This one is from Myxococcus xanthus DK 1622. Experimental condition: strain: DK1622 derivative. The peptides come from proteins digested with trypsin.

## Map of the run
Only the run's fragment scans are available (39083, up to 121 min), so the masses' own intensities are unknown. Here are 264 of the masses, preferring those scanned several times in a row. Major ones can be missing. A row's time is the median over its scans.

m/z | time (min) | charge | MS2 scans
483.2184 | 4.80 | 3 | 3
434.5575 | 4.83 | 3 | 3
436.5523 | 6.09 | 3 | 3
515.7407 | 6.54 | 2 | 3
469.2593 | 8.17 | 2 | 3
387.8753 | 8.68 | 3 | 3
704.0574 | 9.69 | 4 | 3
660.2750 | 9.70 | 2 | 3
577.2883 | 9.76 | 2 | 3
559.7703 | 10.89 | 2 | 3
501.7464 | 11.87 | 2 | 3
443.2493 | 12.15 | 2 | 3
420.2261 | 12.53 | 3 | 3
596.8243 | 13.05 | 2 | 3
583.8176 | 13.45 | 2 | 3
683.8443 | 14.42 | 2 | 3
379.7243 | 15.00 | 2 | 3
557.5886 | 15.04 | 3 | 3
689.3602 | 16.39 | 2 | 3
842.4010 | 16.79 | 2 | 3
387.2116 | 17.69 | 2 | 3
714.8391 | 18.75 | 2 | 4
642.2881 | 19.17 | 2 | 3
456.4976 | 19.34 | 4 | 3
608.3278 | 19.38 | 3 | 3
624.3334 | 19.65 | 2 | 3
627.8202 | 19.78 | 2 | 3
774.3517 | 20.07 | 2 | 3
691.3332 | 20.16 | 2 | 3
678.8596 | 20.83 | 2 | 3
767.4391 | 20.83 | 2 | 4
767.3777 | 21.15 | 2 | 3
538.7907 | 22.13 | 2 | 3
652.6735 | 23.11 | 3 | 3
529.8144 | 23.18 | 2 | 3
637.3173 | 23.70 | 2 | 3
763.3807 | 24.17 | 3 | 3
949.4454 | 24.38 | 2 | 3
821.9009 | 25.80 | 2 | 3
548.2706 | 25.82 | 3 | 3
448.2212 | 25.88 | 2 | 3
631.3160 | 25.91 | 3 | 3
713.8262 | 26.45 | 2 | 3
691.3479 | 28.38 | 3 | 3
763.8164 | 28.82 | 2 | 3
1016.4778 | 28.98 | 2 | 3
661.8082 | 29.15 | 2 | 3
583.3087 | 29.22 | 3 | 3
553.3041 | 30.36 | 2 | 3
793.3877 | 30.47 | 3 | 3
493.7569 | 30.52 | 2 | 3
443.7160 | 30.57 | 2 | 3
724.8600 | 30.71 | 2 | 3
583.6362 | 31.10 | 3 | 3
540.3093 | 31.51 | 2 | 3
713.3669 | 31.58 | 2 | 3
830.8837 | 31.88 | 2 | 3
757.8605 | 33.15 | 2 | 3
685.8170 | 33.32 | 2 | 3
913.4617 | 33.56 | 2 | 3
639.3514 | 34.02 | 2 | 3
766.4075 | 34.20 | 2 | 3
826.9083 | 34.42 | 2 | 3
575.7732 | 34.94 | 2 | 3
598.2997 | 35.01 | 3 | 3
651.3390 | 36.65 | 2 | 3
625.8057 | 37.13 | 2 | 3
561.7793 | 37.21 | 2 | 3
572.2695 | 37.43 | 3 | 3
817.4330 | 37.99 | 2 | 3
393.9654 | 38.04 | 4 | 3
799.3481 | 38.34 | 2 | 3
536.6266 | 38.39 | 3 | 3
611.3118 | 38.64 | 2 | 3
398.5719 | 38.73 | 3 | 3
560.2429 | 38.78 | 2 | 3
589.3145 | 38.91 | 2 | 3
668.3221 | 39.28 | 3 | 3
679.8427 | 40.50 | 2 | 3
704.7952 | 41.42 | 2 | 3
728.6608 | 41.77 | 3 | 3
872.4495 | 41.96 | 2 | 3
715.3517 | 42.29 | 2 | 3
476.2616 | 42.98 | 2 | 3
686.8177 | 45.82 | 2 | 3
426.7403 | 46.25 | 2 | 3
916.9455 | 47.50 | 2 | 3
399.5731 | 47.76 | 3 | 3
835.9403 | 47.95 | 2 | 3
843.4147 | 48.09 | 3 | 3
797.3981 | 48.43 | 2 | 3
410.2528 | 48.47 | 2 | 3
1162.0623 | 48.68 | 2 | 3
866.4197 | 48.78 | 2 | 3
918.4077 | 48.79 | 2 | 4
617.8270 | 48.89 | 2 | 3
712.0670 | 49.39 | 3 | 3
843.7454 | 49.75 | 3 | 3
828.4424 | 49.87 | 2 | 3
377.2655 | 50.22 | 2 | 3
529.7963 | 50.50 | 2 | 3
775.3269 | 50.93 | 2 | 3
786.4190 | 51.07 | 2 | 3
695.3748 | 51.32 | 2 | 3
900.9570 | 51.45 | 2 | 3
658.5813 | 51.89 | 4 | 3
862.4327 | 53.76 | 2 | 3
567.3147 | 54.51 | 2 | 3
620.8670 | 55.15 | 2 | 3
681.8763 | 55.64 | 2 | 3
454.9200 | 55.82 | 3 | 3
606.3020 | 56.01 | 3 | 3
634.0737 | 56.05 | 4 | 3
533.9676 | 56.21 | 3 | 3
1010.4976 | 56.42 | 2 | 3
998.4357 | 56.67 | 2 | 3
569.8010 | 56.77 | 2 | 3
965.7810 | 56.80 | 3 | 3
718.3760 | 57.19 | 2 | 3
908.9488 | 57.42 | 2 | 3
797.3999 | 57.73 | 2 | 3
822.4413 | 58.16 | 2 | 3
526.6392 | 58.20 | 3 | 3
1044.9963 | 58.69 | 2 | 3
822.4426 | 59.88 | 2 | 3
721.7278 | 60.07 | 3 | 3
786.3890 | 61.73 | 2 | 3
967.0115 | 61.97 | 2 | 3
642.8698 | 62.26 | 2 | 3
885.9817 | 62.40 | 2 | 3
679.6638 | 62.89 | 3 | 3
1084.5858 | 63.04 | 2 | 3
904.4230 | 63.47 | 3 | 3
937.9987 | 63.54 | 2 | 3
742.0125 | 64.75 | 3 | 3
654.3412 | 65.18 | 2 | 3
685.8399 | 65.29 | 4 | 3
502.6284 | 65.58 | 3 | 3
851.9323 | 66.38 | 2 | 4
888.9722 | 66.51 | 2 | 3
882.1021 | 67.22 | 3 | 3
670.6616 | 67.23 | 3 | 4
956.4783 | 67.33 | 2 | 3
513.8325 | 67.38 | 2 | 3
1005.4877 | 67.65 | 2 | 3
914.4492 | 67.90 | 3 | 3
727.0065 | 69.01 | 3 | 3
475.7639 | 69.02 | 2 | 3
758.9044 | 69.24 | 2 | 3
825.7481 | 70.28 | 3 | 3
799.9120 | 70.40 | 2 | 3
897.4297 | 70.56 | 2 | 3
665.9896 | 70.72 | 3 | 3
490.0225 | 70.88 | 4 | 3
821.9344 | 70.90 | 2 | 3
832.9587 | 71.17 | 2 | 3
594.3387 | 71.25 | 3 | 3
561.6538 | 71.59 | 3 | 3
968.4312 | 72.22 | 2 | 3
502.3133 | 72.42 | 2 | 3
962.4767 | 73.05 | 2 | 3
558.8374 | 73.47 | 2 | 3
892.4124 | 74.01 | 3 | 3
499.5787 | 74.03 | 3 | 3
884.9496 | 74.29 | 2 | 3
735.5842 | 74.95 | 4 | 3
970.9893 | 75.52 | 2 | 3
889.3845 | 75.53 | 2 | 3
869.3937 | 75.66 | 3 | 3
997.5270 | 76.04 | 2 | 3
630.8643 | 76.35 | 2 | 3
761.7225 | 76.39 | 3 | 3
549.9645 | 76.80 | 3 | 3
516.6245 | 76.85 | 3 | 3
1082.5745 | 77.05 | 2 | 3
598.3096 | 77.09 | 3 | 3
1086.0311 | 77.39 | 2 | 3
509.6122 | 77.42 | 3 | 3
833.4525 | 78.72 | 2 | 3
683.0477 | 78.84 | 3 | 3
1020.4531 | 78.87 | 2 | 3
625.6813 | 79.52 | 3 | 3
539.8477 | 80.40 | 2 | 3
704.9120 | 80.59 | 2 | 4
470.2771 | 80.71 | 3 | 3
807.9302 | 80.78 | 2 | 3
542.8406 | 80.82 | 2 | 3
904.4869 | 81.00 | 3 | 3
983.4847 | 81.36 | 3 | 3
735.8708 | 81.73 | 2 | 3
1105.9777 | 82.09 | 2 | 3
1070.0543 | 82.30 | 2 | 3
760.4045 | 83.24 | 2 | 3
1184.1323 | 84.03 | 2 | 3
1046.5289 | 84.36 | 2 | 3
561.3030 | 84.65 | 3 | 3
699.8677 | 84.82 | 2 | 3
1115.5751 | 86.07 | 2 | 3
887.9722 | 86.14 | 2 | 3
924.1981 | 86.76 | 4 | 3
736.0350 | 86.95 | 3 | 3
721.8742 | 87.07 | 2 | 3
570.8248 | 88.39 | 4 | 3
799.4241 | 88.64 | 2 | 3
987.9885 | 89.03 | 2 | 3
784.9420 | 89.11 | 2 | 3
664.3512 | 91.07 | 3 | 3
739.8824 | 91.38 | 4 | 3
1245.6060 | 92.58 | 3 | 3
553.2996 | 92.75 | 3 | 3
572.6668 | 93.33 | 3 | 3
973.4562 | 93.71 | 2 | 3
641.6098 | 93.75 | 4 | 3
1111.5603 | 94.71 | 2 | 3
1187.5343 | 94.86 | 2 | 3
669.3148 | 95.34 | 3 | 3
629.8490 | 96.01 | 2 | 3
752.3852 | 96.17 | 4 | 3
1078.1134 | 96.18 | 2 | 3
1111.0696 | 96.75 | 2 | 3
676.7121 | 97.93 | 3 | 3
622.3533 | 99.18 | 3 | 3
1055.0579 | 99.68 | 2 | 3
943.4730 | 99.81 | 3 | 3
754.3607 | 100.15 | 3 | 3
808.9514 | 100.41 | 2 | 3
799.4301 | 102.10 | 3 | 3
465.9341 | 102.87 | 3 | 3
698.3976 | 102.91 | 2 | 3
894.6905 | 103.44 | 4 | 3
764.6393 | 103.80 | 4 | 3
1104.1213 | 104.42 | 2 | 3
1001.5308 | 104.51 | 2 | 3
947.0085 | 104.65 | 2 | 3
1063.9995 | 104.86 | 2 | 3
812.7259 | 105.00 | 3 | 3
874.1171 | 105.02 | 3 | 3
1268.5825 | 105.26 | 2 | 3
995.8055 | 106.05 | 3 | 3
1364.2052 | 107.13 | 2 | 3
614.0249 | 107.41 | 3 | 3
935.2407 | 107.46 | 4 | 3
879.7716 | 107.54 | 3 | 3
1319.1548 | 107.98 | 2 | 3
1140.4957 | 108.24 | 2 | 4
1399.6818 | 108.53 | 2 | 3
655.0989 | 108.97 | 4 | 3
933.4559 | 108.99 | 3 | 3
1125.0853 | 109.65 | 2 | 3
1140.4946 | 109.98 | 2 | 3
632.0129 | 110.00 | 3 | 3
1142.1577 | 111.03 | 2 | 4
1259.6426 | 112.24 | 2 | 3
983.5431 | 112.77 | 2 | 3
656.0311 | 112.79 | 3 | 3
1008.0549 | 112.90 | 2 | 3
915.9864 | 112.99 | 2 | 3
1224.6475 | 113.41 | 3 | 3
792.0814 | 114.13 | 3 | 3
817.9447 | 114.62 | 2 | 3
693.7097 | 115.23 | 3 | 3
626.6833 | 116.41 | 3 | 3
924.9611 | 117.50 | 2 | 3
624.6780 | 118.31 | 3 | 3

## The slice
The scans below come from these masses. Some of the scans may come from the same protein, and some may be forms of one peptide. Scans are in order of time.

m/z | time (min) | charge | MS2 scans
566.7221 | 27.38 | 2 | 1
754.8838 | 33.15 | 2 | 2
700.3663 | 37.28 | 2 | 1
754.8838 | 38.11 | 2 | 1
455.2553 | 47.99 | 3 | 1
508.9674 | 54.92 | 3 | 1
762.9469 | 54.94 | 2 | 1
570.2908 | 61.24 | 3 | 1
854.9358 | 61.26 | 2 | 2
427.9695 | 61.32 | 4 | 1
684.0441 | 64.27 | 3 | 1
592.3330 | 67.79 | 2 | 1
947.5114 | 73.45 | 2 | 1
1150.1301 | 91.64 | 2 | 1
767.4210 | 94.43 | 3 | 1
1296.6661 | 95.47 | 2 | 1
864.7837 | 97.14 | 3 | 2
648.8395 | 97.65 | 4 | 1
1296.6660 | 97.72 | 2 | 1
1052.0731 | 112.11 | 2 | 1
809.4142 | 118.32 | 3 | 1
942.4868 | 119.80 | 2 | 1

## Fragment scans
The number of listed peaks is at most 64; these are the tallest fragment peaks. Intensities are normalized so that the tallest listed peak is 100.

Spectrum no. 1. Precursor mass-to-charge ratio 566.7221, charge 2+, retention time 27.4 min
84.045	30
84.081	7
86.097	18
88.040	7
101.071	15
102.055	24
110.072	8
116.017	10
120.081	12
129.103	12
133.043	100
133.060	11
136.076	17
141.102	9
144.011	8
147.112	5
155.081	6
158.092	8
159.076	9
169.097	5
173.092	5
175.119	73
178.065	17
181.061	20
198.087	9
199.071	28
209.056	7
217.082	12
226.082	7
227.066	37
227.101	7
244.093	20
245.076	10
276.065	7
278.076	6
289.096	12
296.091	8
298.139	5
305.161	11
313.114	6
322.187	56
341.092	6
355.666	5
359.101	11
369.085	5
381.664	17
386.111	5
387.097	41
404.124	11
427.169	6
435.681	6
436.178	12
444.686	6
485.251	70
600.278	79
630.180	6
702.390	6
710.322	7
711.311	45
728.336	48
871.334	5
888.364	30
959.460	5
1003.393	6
Peak labels: 84.045 E-H2O immonium | 88.040 D immonium | 101.071 Q immonium | 102.055 a1+ | 120.081 F immonium | 133.043 C(cam) immonium | 136.076 Y immonium | 158.092 y1-NH3+ | 175.119 y1+ | 217.082 a2+ | 227.066 b2-H2O+ | 244.093 internal QD | 245.076 b2+ | 276.065 internal DC(cam) | 289.096 internal C(cam)Q | 305.161 y2-NH3+ | 322.187 y2+ | 355.666 y5-H2O++ | 387.097 b3-H2O+ | 404.124 internal DC(cam)Q | 435.681 y6-H2O++ | 436.178 y6-NH3++ | 444.686 y6++ | 485.251 y3+ | 600.278 y4+ | 630.180 b5-H2O+ | 710.322 y5-H2O+ | 711.311 y5-NH3+ | 728.336 y5+ | 871.334 y6-NH3+ | 888.364 y6+ | 1003.393 y7+
Peptide call: EDC(cam)QDYFR
Estimated probability: 99%
Protein: Peptidase, M16 (Pitrilysin) family (MXAN_3712, Q1D625)

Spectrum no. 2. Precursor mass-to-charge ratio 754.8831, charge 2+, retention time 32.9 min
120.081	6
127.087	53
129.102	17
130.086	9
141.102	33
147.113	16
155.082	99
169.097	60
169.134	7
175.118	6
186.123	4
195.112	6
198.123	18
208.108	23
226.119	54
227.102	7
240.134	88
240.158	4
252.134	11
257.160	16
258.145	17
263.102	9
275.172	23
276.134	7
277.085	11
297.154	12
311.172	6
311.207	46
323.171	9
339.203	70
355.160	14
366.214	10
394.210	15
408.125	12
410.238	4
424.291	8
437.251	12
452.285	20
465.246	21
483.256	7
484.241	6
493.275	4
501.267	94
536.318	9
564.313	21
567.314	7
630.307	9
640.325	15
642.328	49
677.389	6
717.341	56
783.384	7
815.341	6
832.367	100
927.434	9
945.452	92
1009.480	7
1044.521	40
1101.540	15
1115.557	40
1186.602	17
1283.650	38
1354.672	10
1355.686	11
Peak labels: 127.087 a2+ | 129.102 y1-H2O+ | 130.086 y1-NH3+ | 141.102 internal PA-CO | 147.113 y1+ | 155.082 b2+ | 169.097 internal PA | 198.123 a3+ | 208.108 b3-H2O+ | 226.119 b3+ | 227.102 internal EP | 240.134 internal APA | 257.160 y2-H2O+ | 258.145 y2-NH3+ | 275.172 y2+ | 311.172 internal APAA | 323.171 b4+ | 339.203 internal PAAV | 355.160 internal PEQ | 366.214 a5+ | 394.210 b5+ | 437.251 a6+ | 452.285 internal PAAVL | 465.246 b6+ | 483.256 y4-H2O+ | 484.241 y4-NH3+ | 501.267 y4+ | 536.318 a7+ | 564.313 b7+ | 567.314 internal PAAVLN(deam) | 630.307 y5+ | 642.328 y12++ | 717.341 y6+ | 815.341 y7-NH3+ | 832.367 y7+ | 927.434 y8-H2O+ | 945.452 y8+ | 1044.521 y9+ | 1115.557 y10+ | 1186.602 y11+ | 1283.650 y12+
Peptide call: GPAPAAVLN(deam)SEPEQK
Estimated probability: 99%
Protein: Peptidase, M16 (Pitrilysin) family (MXAN_3712, Q1D625)

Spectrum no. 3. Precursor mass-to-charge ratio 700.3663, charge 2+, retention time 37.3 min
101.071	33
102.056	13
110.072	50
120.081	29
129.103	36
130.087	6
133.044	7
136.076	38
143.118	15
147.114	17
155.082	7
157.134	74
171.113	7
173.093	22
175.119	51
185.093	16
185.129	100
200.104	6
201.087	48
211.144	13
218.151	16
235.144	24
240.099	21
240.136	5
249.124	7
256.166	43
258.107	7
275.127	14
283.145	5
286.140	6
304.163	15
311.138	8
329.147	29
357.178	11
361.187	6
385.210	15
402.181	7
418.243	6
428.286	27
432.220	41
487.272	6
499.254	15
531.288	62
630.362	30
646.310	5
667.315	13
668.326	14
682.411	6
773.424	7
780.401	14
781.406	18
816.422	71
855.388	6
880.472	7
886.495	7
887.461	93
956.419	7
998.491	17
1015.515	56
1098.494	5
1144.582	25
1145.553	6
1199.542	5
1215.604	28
Peak labels: 101.071 Q immonium | 102.056 E immonium | 143.118 internal AV-CO | 157.134 a2+ | 171.113 internal AV | 173.093 internal AE-CO | 175.119 y1+ | 185.129 b2+ | 200.104 internal QA | 201.087 internal AE | 240.099 internal EQ-H2O | 256.166 b3+ | 258.107 internal EQ | 286.140 internal DAV | 304.163 y2+ | 311.138 internal AEQ-H2O | 329.147 internal AEQ | 357.178 internal VQE | 385.210 b4+ | 432.220 y3+ | 499.254 y9-H2O++ | 531.288 y4+ | 630.362 y5+ | 816.422 y7+ | 887.461 y8+ | 998.491 y9-NH3+ | 1015.515 y9+ | 1144.582 y10+ | 1215.604 y11+
Peptide call: ALAEQADAVVQER
Estimated probability: 99%
Protein: Transcriptional regulator, MarR family (MXAN_6833, Q1CXC3)

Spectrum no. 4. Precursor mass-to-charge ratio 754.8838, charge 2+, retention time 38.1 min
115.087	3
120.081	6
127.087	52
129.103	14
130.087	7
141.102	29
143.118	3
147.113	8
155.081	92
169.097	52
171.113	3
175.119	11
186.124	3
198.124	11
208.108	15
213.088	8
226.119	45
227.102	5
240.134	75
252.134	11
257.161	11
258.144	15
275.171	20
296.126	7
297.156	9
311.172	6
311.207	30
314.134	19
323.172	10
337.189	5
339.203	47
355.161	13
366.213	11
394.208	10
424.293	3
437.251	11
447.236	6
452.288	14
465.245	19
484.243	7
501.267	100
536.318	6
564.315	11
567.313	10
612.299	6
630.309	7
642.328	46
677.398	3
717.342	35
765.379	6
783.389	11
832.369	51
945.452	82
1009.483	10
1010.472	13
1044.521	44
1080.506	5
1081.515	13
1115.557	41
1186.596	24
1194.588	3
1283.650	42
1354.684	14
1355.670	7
Same precursor as scan 2, but 5 min later. Recurring here: scan 2's y6+, y7+, y8+, y9+, y10+, y11+, y12+ and y12++.
Peak labels: 127.087 a2+ | 129.103 y1-H2O+ | 130.087 y1-NH3+ | 141.102 internal PA-CO | 143.118 internal AV-CO | 147.113 y1+ | 155.081 b2+ | 169.097 internal PA | 171.113 internal AV | 198.124 a3+ | 208.108 b3-H2O+ | 226.119 b3+ | 227.102 internal EP | 240.134 internal APA | 257.161 y2-H2O+ | 258.144 y2-NH3+ | 275.171 y2+ | 296.126 internal SEP-H2O | 311.172 internal APAA | 314.134 internal SEP | 323.172 b4+ | 337.189 internal PAPA | 339.203 internal PAAV | 355.161 internal PEQ | 366.213 a5+ | 394.208 b5+ | 437.251 a6+ | 447.236 b6-H2O+ | 452.288 internal PAAVL | 465.245 b6+ | 484.243 y4-NH3+ | 501.267 y4+ | 536.318 a7+ | 564.315 b7+ | 567.313 internal PAAVLN(deam) | 612.299 y5-H2O+ | 630.309 y5+ | 642.328 y12++ | 677.398 b8+ | 717.342 y6+ | 832.369 y7+ | 945.452 y8+ | 1044.521 y9+ | 1115.557 y10+ | 1186.596 y11+ | 1283.650 y12+ | 1354.684 y13+
Peptide call: GPAPAAVLN(deam)SEPEQK
Estimated probability: 99%
Protein: Peptidase, M16 (Pitrilysin) family (MXAN_3712, Q1D625)

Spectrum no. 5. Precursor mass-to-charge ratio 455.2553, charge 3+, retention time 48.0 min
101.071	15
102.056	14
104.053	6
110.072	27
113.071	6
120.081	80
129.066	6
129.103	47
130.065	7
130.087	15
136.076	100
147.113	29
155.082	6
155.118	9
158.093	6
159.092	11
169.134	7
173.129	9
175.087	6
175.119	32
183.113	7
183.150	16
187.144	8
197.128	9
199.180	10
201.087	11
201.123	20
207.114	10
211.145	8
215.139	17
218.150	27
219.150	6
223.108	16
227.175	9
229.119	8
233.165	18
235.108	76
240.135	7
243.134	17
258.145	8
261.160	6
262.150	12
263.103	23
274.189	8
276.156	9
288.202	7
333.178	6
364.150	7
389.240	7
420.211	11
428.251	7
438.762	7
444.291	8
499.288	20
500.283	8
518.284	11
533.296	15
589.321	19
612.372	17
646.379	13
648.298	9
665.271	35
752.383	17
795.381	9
Peak labels: 102.056 E immonium | 129.103 y1-H2O+ | 130.087 y1-NH3+ | 136.076 Y immonium | 147.113 y1+ | 211.145 b2-NH3+ | 258.145 y2-H2O+ | 276.156 y2+ | 364.150 internal YAE | 389.240 y3+ | 428.251 b4+ | 499.288 b5+ | 518.284 y4+ | 589.321 y5+ | 612.372 b6+ | 752.383 y6+
Peptide call: KVEAALYAELEK
Estimated probability: 99%
Protein: Peptidase, M16 (Pitrilysin) family (MXAN_3712, Q1D625)

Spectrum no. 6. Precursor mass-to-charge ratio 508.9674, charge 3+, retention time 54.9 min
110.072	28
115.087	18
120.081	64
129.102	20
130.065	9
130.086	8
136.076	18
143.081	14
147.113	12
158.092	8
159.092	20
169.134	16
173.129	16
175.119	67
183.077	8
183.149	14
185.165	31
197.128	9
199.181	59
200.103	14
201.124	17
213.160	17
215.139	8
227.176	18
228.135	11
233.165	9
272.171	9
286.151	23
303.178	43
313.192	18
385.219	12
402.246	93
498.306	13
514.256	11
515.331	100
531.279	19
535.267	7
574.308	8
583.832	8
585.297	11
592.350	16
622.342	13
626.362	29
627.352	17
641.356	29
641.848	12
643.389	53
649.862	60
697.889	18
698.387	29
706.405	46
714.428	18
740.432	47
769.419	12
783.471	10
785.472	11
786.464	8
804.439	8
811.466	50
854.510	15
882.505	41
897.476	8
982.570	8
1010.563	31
Peak labels: 115.087 internal AA-CO | 143.081 internal AA | 158.092 y1-NH3+ | 175.119 y1+ | 185.165 internal LV-CO | 199.181 a2+ | 200.103 internal AQ | 213.160 internal LV | 227.176 b2+ | 228.135 internal VQ | 286.151 y2-NH3+ | 303.178 y2+ | 385.219 y3-NH3+ | 402.246 y3+ | 498.306 b4+ | 515.331 y4+ | 583.832 y10-NH3++ | 592.350 y10++ | 626.362 y5-NH3+ | 641.356 y11-NH3++ | 643.389 y5+ | 649.862 y11++ | 697.889 y12-NH3++ | 698.387 y12-NH3++ isotope | 706.405 y12++ | 714.428 y6+ | 740.432 b6+ | 783.471 a7+ | 811.466 b7+ | 854.510 a8+ | 882.505 b8+ | 897.476 y8-NH3+ | 982.570 a9+ | 1010.563 b9+
Peptide call: LLDRLEAAQLVQR
Estimated probability: 99%
Protein: Transcriptional regulator, MarR family (MXAN_6833, Q1CXC3)

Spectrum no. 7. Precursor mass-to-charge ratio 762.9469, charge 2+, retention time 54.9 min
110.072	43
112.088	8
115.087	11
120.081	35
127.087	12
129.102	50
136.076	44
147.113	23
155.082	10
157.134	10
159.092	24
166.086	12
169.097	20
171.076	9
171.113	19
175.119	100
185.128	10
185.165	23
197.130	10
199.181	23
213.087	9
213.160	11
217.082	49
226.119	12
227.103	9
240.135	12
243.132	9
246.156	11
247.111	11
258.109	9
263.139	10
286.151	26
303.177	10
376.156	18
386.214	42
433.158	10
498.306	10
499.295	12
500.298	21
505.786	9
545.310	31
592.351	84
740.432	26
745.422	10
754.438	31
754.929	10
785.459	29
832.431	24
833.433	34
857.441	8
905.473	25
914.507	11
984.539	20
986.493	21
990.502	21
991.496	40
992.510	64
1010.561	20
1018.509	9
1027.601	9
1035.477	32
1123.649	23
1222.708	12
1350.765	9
Same neutral mass as scan 6, at another charge and at about the same time. Shared peaks include scan 6's b4+, b6+, b9+, y1+, y2+ and y10++.
Peak labels: 112.088 R-NH3 immonium | 175.119 y1+ | 199.181 a2+ | 286.151 y2-NH3+ | 303.177 y2+ | 498.306 b4+ | 505.786 b9++ | 592.351 y10++ | 740.432 b6+ | 754.438 precursor-NH3++ | 785.459 y7+ | 914.507 y8+ | 1010.561 b9+ | 1027.601 y9+ | 1123.649 b10+ | 1222.708 b11+ | 1350.765 b12+
Peptide call: LLDRLEAAQLVQR
Estimated probability: 99%
Protein: Transcriptional regulator, MarR family (MXAN_6833, Q1CXC3)
Probably co-isolated: TDTDVSAGFELPGGR [z=2] - 217.082 b2+ | 386.214 y4+ | 433.158 b4+ | 832.431 y8+ | 990.502 y10+

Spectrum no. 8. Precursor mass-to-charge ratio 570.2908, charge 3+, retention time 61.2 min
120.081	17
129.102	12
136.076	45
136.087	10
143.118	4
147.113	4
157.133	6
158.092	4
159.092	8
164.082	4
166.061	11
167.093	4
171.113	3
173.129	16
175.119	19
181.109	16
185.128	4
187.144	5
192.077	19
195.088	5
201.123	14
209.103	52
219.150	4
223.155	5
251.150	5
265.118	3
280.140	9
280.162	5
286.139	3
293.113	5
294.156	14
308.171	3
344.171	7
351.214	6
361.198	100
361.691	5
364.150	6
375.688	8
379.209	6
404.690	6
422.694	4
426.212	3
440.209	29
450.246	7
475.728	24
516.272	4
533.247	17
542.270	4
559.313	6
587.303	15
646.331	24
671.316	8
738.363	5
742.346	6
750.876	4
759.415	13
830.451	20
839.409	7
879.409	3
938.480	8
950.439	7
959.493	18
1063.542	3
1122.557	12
Peak labels: 136.076 Y immonium | 143.118 internal LG-CO | 157.133 internal AL-CO | 158.092 y1-NH3+ | 159.092 W immonium | 167.093 internal GH-CO | 171.113 internal LG | 175.119 y1+ | 181.109 a2+ | 185.128 internal AL | 195.088 internal GH | 209.103 b2+ | 265.118 internal YE-CO | 280.140 b3+ | 286.139 internal LGD | 293.113 internal YE | 294.156 b6++ | 308.171 internal LGH | 344.171 y2-NH3+ | 361.198 y2+ | 364.150 internal YEA | 375.688 b7++ | 379.209 internal HALG | 440.209 b8++ | 450.246 b5+ | 475.728 b9++ | 533.247 y4+ | 559.313 a6+ | 587.303 b6+ | 646.331 y5+ | 750.876 y13++ | 759.415 y6+ | 830.451 y7+ | 879.409 b8+ | 950.439 b9+ | 959.493 y8+ | 1063.542 b10+ | 1122.557 y9+
Peptide call: AHALGHYEALLGDWR
Estimated probability: 99%
Protein: Peptidase, M16 (Pitrilysin) family (MXAN_3712, Q1D625)

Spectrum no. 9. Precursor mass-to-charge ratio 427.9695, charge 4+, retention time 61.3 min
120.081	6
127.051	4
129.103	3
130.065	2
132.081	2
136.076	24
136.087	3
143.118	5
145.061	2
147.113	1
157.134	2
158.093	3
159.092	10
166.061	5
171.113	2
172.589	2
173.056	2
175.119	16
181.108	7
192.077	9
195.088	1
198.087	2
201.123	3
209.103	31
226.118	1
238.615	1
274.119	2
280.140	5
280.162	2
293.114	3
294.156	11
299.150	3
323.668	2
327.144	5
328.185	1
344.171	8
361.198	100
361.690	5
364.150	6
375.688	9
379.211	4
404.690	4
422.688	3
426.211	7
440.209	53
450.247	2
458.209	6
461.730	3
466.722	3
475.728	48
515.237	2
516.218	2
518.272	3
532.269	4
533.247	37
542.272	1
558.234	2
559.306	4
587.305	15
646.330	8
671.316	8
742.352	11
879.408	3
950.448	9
Same neutral mass as scan 8, in a different charge state and at about the same time. Recurring here: that scan's b8+, b8++, b9+, b9++, y1+, y2+, y4+ and y5+.
Peak labels: 136.076 Y immonium | 143.118 internal LG-CO | 145.061 internal GD-CO | 158.093 y1-NH3+ | 159.092 W immonium | 171.113 internal LG | 172.589 y2-NH3++ | 173.056 internal GD | 175.119 y1+ | 181.108 a2+ | 195.088 internal GH | 209.103 b2+ | 238.615 y3++ | 280.140 b3+ | 293.114 internal YE | 294.156 b6++ | 323.668 y5++ | 344.171 y2-NH3+ | 361.198 y2+ | 364.150 internal YEA | 375.688 b7++ | 379.211 internal HALG | 440.209 b8++ | 450.247 b5+ | 458.209 y3-H2O+ | 466.722 b9-H2O++ | 475.728 b9++ | 515.237 y4-H2O+ | 516.218 y4-NH3+ | 532.269 b10++ | 533.247 y4+ | 559.306 a6+ | 587.305 b6+ | 646.330 y5+ | 879.408 b8+ | 950.448 b9+
Peptide call: AHALGHYEALLGDWR
Estimated probability: 99%
Protein: Peptidase, M16 (Pitrilysin) family (MXAN_3712, Q1D625)

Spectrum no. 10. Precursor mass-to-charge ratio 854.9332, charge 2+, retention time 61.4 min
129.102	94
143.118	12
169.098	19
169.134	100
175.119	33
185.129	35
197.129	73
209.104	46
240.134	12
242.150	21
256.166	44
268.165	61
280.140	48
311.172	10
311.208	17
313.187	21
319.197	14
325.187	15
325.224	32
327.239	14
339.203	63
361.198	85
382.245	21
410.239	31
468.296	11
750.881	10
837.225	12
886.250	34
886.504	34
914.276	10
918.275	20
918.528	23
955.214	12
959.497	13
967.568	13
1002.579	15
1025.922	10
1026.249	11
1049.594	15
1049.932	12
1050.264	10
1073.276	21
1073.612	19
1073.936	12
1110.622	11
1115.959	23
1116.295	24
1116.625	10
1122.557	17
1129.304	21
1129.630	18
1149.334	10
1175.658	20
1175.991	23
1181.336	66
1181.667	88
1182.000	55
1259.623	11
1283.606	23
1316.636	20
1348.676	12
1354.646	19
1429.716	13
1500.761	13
The same neutral mass as scan 8, in a different charge state and at about the same time. The peaks in common include scan 8's b2+, b3+, y1+, y2+, y8+, y9+ and y13++.
Peak labels: 175.119 y1+ | 209.104 b2+ | 280.140 b3+ | 361.198 y2+ | 750.881 y13++ | 959.497 y8+ | 1122.557 y9+ | 1259.623 y10+ | 1316.636 y11+ | 1348.676 b13+ | 1429.716 y12+ | 1500.761 y13+
Peptide call: AHALGHYEALLGDWR
Estimated probability: 99%
Protein: Peptidase, M16 (Pitrilysin) family (MXAN_3712, Q1D625)

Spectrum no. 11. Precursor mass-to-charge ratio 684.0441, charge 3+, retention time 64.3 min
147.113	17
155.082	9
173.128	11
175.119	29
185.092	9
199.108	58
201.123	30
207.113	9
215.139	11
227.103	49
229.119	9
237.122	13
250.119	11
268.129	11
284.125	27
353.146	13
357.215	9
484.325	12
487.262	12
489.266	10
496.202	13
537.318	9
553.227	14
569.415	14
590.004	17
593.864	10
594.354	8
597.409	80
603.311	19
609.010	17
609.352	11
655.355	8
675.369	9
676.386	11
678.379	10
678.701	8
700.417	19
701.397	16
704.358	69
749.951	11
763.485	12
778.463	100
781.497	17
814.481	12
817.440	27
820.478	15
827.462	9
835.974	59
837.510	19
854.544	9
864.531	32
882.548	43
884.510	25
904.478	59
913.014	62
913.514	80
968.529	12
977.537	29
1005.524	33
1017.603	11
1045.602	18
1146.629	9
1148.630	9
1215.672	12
Peak labels: 147.113 y1+ | 357.215 y3-NH3+ | 484.325 b4+ | 489.266 y4+ | 569.415 a5+ | 597.409 b5+ | 603.311 y5+ | 678.379 precursor-NH3+++ | 704.358 y6+ | 763.485 b7-H2O+ | 781.497 b7+ | 817.440 y7+ | 854.544 a8+ | 864.531 b8-H2O+ | 882.548 b8+ | 904.478 y8+ | 1005.524 y9+ | 1045.602 b9+ | 1215.672 b11-H2O+
Peptide call: RLLTLPSTYTSITNDQVK
Estimated probability: 99%
Protein: Peptidase, M16 (Pitrilysin) family (MXAN_3712, Q1D625)

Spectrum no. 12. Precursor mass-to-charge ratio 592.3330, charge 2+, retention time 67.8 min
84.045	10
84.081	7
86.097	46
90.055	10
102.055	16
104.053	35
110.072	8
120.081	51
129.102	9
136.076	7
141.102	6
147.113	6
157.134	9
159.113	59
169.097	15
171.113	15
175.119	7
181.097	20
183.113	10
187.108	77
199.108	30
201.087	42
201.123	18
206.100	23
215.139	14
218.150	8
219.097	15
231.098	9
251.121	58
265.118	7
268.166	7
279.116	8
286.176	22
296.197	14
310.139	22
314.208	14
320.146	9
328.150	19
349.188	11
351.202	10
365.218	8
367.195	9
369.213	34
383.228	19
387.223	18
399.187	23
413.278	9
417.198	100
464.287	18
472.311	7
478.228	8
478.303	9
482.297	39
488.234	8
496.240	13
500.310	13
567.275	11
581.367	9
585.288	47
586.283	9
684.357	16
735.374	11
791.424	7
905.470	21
Peak labels: 84.045 E-H2O immonium | 86.097 L/I immonium | 90.055 y1+ | 102.055 E immonium | 159.113 a2+ | 169.097 b2-H2O+ | 171.113 internal PT-CO | 181.097 internal PT-H2O | 183.113 internal VT-H2O | 187.108 b2+ | 199.108 internal PT | 201.087 y2-H2O+ | 201.123 internal VT | 215.139 internal TL | 219.097 y2+ | 231.098 internal TE | 268.166 b3-H2O+ | 286.176 b3+ | 296.197 internal VTL-H2O | 310.139 internal PTE-H2O | 314.208 internal VTL | 320.146 y3+ | 328.150 internal PTE | 365.218 internal VPAP | 367.195 internal PAPT | 369.213 b4-H2O+ | 387.223 b4+ | 399.187 y4-H2O+ | 413.278 internal VVTL | 417.198 y4+ | 472.311 a5+ | 482.297 b5-H2O+ | 488.234 y5+ | 496.240 internal PAPTE | 500.310 b5+ | 567.275 y6-H2O+ | 581.367 b6-H2O+ | 585.288 y6+ | 684.357 y7+
Peptide call: SVVTLVPAPTEA
Estimated probability: 99%
Protein: Peptidase, M16 (Pitrilysin) family (MXAN_3712, Q1D625)

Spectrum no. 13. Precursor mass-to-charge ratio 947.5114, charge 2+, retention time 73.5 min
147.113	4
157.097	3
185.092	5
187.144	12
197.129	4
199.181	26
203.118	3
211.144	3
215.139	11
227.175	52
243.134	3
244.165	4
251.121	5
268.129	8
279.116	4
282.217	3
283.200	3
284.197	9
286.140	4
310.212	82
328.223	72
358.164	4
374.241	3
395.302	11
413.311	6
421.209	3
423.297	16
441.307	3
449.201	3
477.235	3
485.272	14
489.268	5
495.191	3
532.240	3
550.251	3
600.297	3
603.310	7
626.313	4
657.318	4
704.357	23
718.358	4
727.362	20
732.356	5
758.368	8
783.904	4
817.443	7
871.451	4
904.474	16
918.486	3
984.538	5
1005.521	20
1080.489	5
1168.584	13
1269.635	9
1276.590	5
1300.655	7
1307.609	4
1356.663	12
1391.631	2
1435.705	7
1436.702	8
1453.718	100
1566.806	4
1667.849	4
Relative to scan 11, this peptide measures about 156.10 Da lighter. Shared peaks include that scan's y1+, y4+, y5+, y6+, y7+, y8+ and y9+. Shifted by that mass: scan 11's b4+ to 328.223 (b3+ here), b5+ to 441.307 (b4+ here).
Peak labels: 147.113 y1+ | 157.097 internal PS-CO | 185.092 internal PS | 187.144 internal LT-CO | 197.129 internal LT-H2O | 199.181 a2+ | 211.144 internal LP | 215.139 internal LT | 227.175 b2+ | 268.129 internal PST-H2O | 286.140 internal PST | 310.212 b3-H2O+ | 328.223 b3+ | 374.241 y3+ | 413.311 a4+ | 423.297 b4-H2O+ | 441.307 b4+ | 449.201 internal PSTY | 489.268 y4+ | 550.251 internal PSTYT | 603.310 y5+ | 626.313 y11-H2O++ | 704.357 y6+ | 718.358 y13-H2O++ | 727.362 y13++ | 783.904 y14++ | 817.443 y7+ | 904.474 y8+ | 1005.521 y9+ | 1168.584 y10+ | 1269.635 y11+ | 1356.663 y12+ | 1435.705 y13-H2O+ | 1436.702 y13-NH3+ | 1453.718 y13+ | 1566.806 y14+ | 1667.849 y15+
Peptide call: LLTLPSTYTSITNDQVK
Estimated probability: 99%
Protein: Peptidase, M16 (Pitrilysin) family (MXAN_3712, Q1D625)

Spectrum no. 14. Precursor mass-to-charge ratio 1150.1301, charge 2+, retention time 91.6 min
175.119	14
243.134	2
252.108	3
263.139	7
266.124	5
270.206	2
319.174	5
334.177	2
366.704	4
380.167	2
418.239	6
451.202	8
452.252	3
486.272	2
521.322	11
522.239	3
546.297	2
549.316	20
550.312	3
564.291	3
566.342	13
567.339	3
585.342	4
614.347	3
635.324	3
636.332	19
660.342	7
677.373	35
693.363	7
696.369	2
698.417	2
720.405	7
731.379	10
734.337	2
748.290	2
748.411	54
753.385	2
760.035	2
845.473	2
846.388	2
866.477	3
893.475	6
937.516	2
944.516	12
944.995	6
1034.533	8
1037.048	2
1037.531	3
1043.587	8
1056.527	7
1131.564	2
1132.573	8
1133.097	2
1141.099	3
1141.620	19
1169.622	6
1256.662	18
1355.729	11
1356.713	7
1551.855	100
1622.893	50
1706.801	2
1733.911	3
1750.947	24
Peak labels: 175.119 y1+ | 252.108 internal NH | 266.124 internal HQ | 319.174 y3+ | 380.167 internal NHQ | 418.239 y4+ | 451.202 internal ANHQ | 521.322 a5+ | 546.297 y5+ | 549.316 b5+ | 660.342 b6-NH3+ | 677.373 b6+ | 693.363 y6+ | 731.379 b7-NH3+ | 748.411 b7+ | 845.473 b8+ | 893.475 y8+ | 944.516 b9+ | 1037.048 y19++ | 1043.587 b10+ | 1056.527 y9+ | 1141.620 precursor-NH3++ | 1169.622 y10+ | 1256.662 y11+ | 1355.729 y12+ | 1551.855 y14+ | 1622.893 y15+ | 1733.911 y16-NH3+ | 1750.947 y16+
Peptide call: LLANHQAPVVSLYTVFQVGSR
Estimated probability: 99%
Protein: Peptidase, M16 (Pitrilysin) family (MXAN_3712, Q1D625)

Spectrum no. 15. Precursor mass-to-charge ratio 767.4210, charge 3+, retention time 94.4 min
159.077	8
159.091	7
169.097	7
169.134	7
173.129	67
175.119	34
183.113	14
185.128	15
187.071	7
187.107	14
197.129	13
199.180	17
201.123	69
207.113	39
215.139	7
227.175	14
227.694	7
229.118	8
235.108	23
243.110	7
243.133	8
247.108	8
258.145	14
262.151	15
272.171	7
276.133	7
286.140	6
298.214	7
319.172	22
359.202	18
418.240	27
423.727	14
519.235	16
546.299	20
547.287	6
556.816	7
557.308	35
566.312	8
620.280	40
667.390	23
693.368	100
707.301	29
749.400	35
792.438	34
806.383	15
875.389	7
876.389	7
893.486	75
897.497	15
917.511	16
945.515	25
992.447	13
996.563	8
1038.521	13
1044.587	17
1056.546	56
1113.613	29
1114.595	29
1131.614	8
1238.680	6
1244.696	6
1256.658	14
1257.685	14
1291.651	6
Against scan 14, this peptide measures about 1.00 Da heavier. The peaks in common include scan 14's y1+, y3+, y4+, y5+, y6+, y8+, y9+ and y11+. Moved by the same mass: scan 14's b7+ to 749.400, b9+ to 945.515, b10+ to 1044.587.
Peak labels: 159.077 internal AN(deam)-CO | 169.097 internal AP | 169.134 internal PV-CO | 173.129 internal SL-CO | 175.119 y1+ | 183.113 internal SL-H2O | 185.128 internal LA | 187.071 internal AN(deam) | 187.107 internal VS | 197.129 internal PV | 199.180 a2+ | 201.123 internal SL | 227.175 b2+ | 262.151 y2+ | 276.133 internal FQ | 298.214 b3+ | 319.172 y3+ | 418.240 y4+ | 423.727 b8++ | 546.299 y5+ | 557.308 b11-H2O++ | 566.312 b11++ | 693.368 y6+ | 749.400 b7+ | 792.438 y7+ | 893.486 y8+ | 945.515 b9+ | 1044.587 b10+ | 1056.546 y9+ | 1113.613 b11-H2O+ | 1114.595 b11-NH3+ | 1131.614 b11+ | 1244.696 b12+ | 1256.658 y11+
Peptide call: LLAN(deam)HQAPVVSLYTVFQVGSR
Estimated probability: 85%
Also possible: LLANHQ(deam)APVVSLYTVFQVGSR [10%]
Protein: Peptidase, M16 (Pitrilysin) family (MXAN_3712, Q1D625)

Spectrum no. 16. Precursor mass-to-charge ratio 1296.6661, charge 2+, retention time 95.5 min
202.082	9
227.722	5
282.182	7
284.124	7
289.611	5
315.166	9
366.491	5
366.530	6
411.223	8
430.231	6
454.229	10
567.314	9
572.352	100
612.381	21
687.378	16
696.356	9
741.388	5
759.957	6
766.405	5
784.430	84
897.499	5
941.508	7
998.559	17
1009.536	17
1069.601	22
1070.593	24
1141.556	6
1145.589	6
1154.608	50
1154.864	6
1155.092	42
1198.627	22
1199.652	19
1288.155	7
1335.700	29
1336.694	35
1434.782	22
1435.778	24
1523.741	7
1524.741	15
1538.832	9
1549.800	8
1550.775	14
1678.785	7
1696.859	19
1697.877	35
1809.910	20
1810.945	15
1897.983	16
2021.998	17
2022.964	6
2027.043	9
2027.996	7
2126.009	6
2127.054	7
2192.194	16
Peak labels: 282.182 internal PAL | 284.124 internal ADP | 411.223 internal PALE | 454.229 b5+ | 567.314 b6+ | 572.352 y5+ | 687.378 y6+ | 696.356 b7+ | 766.405 y14-H2O++ | 784.430 y7+ | 998.559 y9+ | 1069.601 y10+ | 1145.589 y21-NH3++ | 1198.627 y11+ | 1288.155 precursor-NH3++ | 1335.700 y12+ | 1336.694 y12+ isotope | 1434.782 y13+ | 1435.778 y13+ isotope | 1523.741 b14+ | 1549.800 y14+ | 1696.859 y15+ | 1697.877 y15+ isotope
Peptide call: VADPALESLFDVHEATLPN(deam)GLQVR
Estimated probability: 99%
Protein: Peptidase, M16 (Pitrilysin) family (MXAN_3712, Q1D625)

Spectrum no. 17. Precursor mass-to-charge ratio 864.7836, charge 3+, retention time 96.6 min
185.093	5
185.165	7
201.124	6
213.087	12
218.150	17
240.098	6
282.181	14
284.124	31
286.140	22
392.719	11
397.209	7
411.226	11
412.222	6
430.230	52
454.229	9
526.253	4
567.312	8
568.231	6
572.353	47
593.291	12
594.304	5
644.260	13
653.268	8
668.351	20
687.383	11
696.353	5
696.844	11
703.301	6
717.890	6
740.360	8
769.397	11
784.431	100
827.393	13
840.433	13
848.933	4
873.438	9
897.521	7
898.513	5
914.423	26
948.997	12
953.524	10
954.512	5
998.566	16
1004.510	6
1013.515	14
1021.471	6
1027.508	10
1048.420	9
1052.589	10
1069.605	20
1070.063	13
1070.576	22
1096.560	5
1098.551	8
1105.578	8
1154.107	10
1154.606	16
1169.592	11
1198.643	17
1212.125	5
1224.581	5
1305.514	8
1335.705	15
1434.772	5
Same neutral mass as scan 16, at another charge. The peaks in common include that scan's y5+, y6+, y7+, y9+, y10+, y11+, y12+ and y13+.
Peak labels: 185.093 internal DP-CO | 201.124 internal SL | 213.087 internal DP | 282.181 internal PAL | 284.124 internal ADP | 286.140 b3+ | 392.719 y7++ | 397.209 internal DPAL | 411.226 internal PALE | 454.229 b5+ | 567.312 b6+ | 572.353 y5+ | 668.351 y12++ | 687.383 y6+ | 696.353 b7+ | 717.890 y13++ | 784.431 y7+ | 840.433 y15-NH3++ | 848.933 y15++ | 897.521 y8+ | 948.997 y17++ | 998.566 y9+ | 1004.510 y18-H2O++ | 1013.515 y18++ | 1069.605 y10+ | 1070.063 y19++ | 1096.560 y20-H2O++ | 1105.578 y20++ | 1154.107 y21++ | 1154.606 y21++ isotope | 1198.643 y11+ | 1335.705 y12+ | 1434.772 y13+
Peptide call: VADPALESLFDVHEATLPN(deam)GLQVR
Estimated probability: 99%
Protein: Peptidase, M16 (Pitrilysin) family (MXAN_3712, Q1D625)

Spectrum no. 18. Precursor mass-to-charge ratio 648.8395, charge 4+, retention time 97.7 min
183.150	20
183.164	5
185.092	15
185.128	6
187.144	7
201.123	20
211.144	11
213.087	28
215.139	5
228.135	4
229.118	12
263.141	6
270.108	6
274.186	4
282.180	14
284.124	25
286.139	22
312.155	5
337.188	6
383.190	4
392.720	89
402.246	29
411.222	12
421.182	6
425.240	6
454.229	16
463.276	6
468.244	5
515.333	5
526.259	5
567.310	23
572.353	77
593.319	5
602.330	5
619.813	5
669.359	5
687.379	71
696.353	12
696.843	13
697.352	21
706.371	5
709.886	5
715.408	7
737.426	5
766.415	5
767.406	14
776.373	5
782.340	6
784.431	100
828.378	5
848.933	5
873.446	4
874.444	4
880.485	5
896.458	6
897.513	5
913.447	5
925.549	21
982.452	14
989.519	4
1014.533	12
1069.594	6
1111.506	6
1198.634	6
Same neutral mass as scan 17, at another charge. The peaks in common include that scan's y5+, y6+, y7+, y7++, y8+, y10+, y11+ and y15++.
Peak labels: 183.150 internal LP-CO | 185.092 internal DP-CO | 185.128 internal AL | 187.144 internal TL-CO | 201.123 internal SL | 211.144 internal LP | 213.087 internal DP | 215.139 internal TL | 228.135 internal QV | 270.108 internal PN(deam)G | 274.186 y2+ | 282.180 internal PAL | 284.124 internal ADP | 286.139 b3+ | 383.190 b4+ | 392.720 y7++ | 402.246 y3+ | 411.222 internal PALE | 454.229 b5+ | 515.333 y4+ | 567.310 b6+ | 572.353 y5+ | 687.379 y6+ | 696.353 b7+ | 767.406 y7-NH3+ | 784.431 y7+ | 848.933 y15++ | 880.485 y8-NH3+ | 896.458 b9+ | 897.513 y8+ | 1069.594 y10+ | 1198.634 y11+
Peptide call: VADPALESLFDVHEATLPN(deam)GLQVR
Estimated probability: 99%
Protein: Peptidase, M16 (Pitrilysin) family (MXAN_3712, Q1D625)

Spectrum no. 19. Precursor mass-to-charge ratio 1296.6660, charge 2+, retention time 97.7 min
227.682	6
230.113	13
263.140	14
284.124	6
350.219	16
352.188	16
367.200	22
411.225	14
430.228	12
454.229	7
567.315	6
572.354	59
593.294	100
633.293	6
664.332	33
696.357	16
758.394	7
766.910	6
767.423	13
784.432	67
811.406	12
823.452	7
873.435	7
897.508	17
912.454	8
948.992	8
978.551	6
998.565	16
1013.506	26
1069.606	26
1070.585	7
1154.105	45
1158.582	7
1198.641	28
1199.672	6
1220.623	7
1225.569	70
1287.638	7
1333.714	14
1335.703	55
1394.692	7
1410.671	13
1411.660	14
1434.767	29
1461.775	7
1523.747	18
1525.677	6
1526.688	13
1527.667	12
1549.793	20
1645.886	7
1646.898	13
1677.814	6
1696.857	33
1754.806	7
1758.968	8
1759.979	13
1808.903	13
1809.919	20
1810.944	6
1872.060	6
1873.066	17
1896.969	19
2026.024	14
Same precursor as scan 16, but 2 min later. Recurring here: scan 16's y7+, y9+, y10+, y11+, y12+, y13+, y14+ and y15+.
Peak labels: 284.124 internal ADP | 411.225 internal PALE | 454.229 b5+ | 567.315 b6+ | 572.354 y5+ | 696.357 b7+ | 784.432 y7+ | 897.508 y8+ | 948.992 y17++ | 998.565 y9+ | 1013.506 y18++ | 1069.606 y10+ | 1154.105 y21++ | 1158.582 b11+ | 1198.641 y11+ | 1287.638 precursor-H2O++ | 1335.703 y12+ | 1394.692 b13+ | 1434.767 y13+ | 1523.747 b14+ | 1549.793 y14+ | 1677.814 b16-H2O+ | 1696.857 y15+ | 1808.903 b17+ | 1809.919 y16+ | 1896.969 y17+ | 2026.024 y18+
Peptide call: VADPALESLFDVHEATLPN(deam)GLQVR
Estimated probability: 99%
Protein: Peptidase, M16 (Pitrilysin) family (MXAN_3712, Q1D625)

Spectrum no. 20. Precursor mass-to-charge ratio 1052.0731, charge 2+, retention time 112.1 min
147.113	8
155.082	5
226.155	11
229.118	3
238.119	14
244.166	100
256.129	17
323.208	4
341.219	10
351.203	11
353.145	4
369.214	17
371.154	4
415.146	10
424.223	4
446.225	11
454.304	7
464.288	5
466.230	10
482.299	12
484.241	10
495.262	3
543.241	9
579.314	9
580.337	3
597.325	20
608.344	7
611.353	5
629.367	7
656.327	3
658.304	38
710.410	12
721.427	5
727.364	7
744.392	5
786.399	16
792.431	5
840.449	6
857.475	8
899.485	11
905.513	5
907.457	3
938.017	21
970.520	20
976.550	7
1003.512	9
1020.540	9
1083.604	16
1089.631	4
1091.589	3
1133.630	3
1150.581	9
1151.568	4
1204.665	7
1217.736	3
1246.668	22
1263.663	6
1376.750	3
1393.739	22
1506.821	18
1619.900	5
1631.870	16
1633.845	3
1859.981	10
Peak labels: 147.113 y1+ | 155.082 internal PG | 226.155 y2-H2O+ | 229.118 b2+ | 238.119 internal PGT-H2O | 244.166 y2+ | 256.129 internal PGT | 369.214 internal PGTI | 371.154 internal DPGT | 415.146 internal PDSD | 424.223 internal LFY | 446.225 y4+ | 466.230 b5-H2O+ | 482.299 internal PGTIL | 484.241 b5+ | 495.262 internal FYLA | 543.241 y5-H2O+ | 579.314 b6-H2O+ | 597.325 b6+ | 629.367 internal PGTILF | 658.304 y6+ | 710.410 b7+ | 786.399 y7+ | 857.475 b8+ | 899.485 y8+ | 938.017 y17++ | 970.520 y9+ | 1020.540 b9+ | 1083.604 y10+ | 1133.630 b10+ | 1204.665 b11+ | 1246.668 y11+ | 1393.739 y12+ | 1506.821 y13+ | 1619.900 y14+ | 1859.981 b17+
Peptide call: IDPGTILFYLALKPDSDPK
Estimated probability: 99%
Protein: Peptidase, M16 (Pitrilysin) family (MXAN_3712, Q1D625)

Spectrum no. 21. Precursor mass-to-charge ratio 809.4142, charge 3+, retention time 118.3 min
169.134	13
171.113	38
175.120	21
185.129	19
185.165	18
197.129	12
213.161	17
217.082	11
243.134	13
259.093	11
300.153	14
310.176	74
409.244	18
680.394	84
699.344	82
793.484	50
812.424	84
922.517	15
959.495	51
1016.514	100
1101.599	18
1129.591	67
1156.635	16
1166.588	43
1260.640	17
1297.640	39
Peak labels: 171.113 internal GL | 185.165 internal LV-CO | 213.161 internal LV | 243.134 internal EL | 259.093 internal EE | 300.153 internal ELG | 310.176 y2+ | 409.244 y3+ | 680.394 y6+ | 699.344 b6+ | 793.484 y7+ | 812.424 b7+ | 922.517 y8+ | 959.495 b8+ | 1016.514 b9+ | 1101.599 a10+ | 1129.591 b10+ | 1166.588 y10+ | 1260.640 b11+ | 1297.640 y11+
Peptide call: VRVDNDIFGLMDEELGTLVYK
Estimated probability: 50%
Also possible: VRVDNDIFGIMDEELGTLVYK [50%]
Protein: Peptidase, M16 (Pitrilysin) family (MXAN_3712, Q1D625)

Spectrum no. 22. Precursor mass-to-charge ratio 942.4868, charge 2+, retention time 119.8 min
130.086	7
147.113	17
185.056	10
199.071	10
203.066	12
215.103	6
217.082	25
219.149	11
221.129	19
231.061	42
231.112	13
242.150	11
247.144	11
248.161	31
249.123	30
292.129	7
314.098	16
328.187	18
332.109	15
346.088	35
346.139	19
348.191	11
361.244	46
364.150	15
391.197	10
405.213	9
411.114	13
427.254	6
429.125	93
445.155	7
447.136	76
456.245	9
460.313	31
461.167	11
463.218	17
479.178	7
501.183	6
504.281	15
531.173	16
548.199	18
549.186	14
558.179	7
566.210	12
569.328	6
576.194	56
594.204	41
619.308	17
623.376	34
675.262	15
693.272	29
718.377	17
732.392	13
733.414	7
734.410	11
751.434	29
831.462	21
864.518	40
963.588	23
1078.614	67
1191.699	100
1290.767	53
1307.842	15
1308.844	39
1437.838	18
Peak labels: 130.086 y1-NH3+ | 147.113 y1+ | 199.071 internal DT-H2O | 203.066 a2+ | 215.103 internal DV | 217.082 internal DT | 219.149 internal FV-CO | 221.129 internal TF-CO | 231.061 b2+ | 231.112 internal TF-H2O | 242.150 internal IQ | 247.144 internal FV | 248.161 y2+ | 249.123 internal TF | 292.129 internal QY | 314.098 internal DDT-H2O | 328.187 internal VLD | 332.109 internal DDT | 346.088 b3+ | 346.139 internal DTF-H2O | 348.191 internal TFV | 361.244 y3+ | 364.150 internal DTF | 391.197 internal QYV | 405.213 internal IQY | 427.254 internal VLDV | 429.125 b4-H2O+ | 447.136 b4+ | 456.245 internal DVIQ | 460.313 y4+ | 463.218 internal DTFV | 479.178 internal DDTF | 504.281 internal VIQY | 566.210 a5+ | 576.194 b5-H2O+ | 594.204 b5+ | 623.376 y5+ | 675.262 b6-H2O+ | 693.272 b6+ | 734.410 y6-NH3+ | 751.434 y6+ | 864.518 y7+ | 963.588 y8+ | 1078.614 y9+ | 1191.699 y10+ | 1290.767 y11+ | 1437.838 y12+
Peptide call: DDDTFVLDVIQYVLTK
Estimated probability: 99%
Protein: Peptidase, M16 (Pitrilysin) family (MXAN_3712, Q1D625)

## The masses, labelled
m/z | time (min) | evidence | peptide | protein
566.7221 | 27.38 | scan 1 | EDC(cam)QDYFR | Peptidase, M16 (Pitrilysin) family (Q1D625)
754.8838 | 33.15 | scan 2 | GPAPAAVLN(deam)SEPEQK | Peptidase, M16 (Pitrilysin) family (Q1D625)
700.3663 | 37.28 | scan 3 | ALAEQADAVVQER | Transcriptional regulator, MarR family (Q1CXC3)
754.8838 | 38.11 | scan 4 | GPAPAAVLN(deam)SEPEQK | Peptidase, M16 (Pitrilysin) family (Q1D625)
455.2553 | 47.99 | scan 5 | KVEAALYAELEK | Peptidase, M16 (Pitrilysin) family (Q1D625)
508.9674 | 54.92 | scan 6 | LLDRLEAAQLVQR | Transcriptional regulator, MarR family (Q1CXC3)
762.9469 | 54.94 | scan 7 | LLDRLEAAQLVQR | Transcriptional regulator, MarR family (Q1CXC3)
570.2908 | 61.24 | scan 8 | AHALGHYEALLGDWR | Peptidase, M16 (Pitrilysin) family (Q1D625)
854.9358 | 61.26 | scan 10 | AHALGHYEALLGDWR | Peptidase, M16 (Pitrilysin) family (Q1D625)
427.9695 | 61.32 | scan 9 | AHALGHYEALLGDWR | Peptidase, M16 (Pitrilysin) family (Q1D625)
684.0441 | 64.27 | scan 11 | RLLTLPSTYTSITNDQVK | Peptidase, M16 (Pitrilysin) family (Q1D625)
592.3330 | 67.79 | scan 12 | SVVTLVPAPTEA | Peptidase, M16 (Pitrilysin) family (Q1D625)
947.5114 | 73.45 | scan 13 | LLTLPSTYTSITNDQVK | Peptidase, M16 (Pitrilysin) family (Q1D625)
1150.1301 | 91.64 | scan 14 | LLANHQAPVVSLYTVFQVGSR | Peptidase, M16 (Pitrilysin) family (Q1D625)
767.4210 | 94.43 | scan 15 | LLAN(deam)HQAPVVSLYTVFQVGSR (site uncertain) | Peptidase, M16 (Pitrilysin) family (Q1D625)
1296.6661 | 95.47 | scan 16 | VADPALESLFDVHEATLPN(deam)GLQVR | Peptidase, M16 (Pitrilysin) family (Q1D625)
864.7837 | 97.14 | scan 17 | VADPALESLFDVHEATLPN(deam)GLQVR | Peptidase, M16 (Pitrilysin) family (Q1D625)
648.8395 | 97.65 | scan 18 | VADPALESLFDVHEATLPN(deam)GLQVR | Peptidase, M16 (Pitrilysin) family (Q1D625)
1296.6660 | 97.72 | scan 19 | VADPALESLFDVHEATLPN(deam)GLQVR | Peptidase, M16 (Pitrilysin) family (Q1D625)
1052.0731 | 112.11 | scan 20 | IDPGTILFYLALKPDSDPK | Peptidase, M16 (Pitrilysin) family (Q1D625)
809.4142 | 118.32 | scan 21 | VRVDNDIFGLMDEELGTLVYK (I or L uncertain) | Peptidase, M16 (Pitrilysin) family (Q1D625)
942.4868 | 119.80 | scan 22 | DDDTFVLDVIQYVLTK | Peptidase, M16 (Pitrilysin) family (Q1D625)

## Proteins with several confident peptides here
- Scans 1, 2, 4, 5, 8, 9, 10, 11, 12, 13, 14, 15, 16, 17, 18, 19, 20, 21 and 22: 12 peptides of Peptidase, M16 (Pitrilysin) family (MXAN_3712, Q1D625). These scans cover residues 13-57, 151-171, 192-199, 234-248, 275-290, 318-348, 381-413 and 426-437 of its 437 residues.
- Scans 3, 6 and 7: 2 peptides of Transcriptional regulator, MarR family (MXAN_6833, Q1CXC3). These scans cover residues 121-133 and 154-166 of its 238 residues.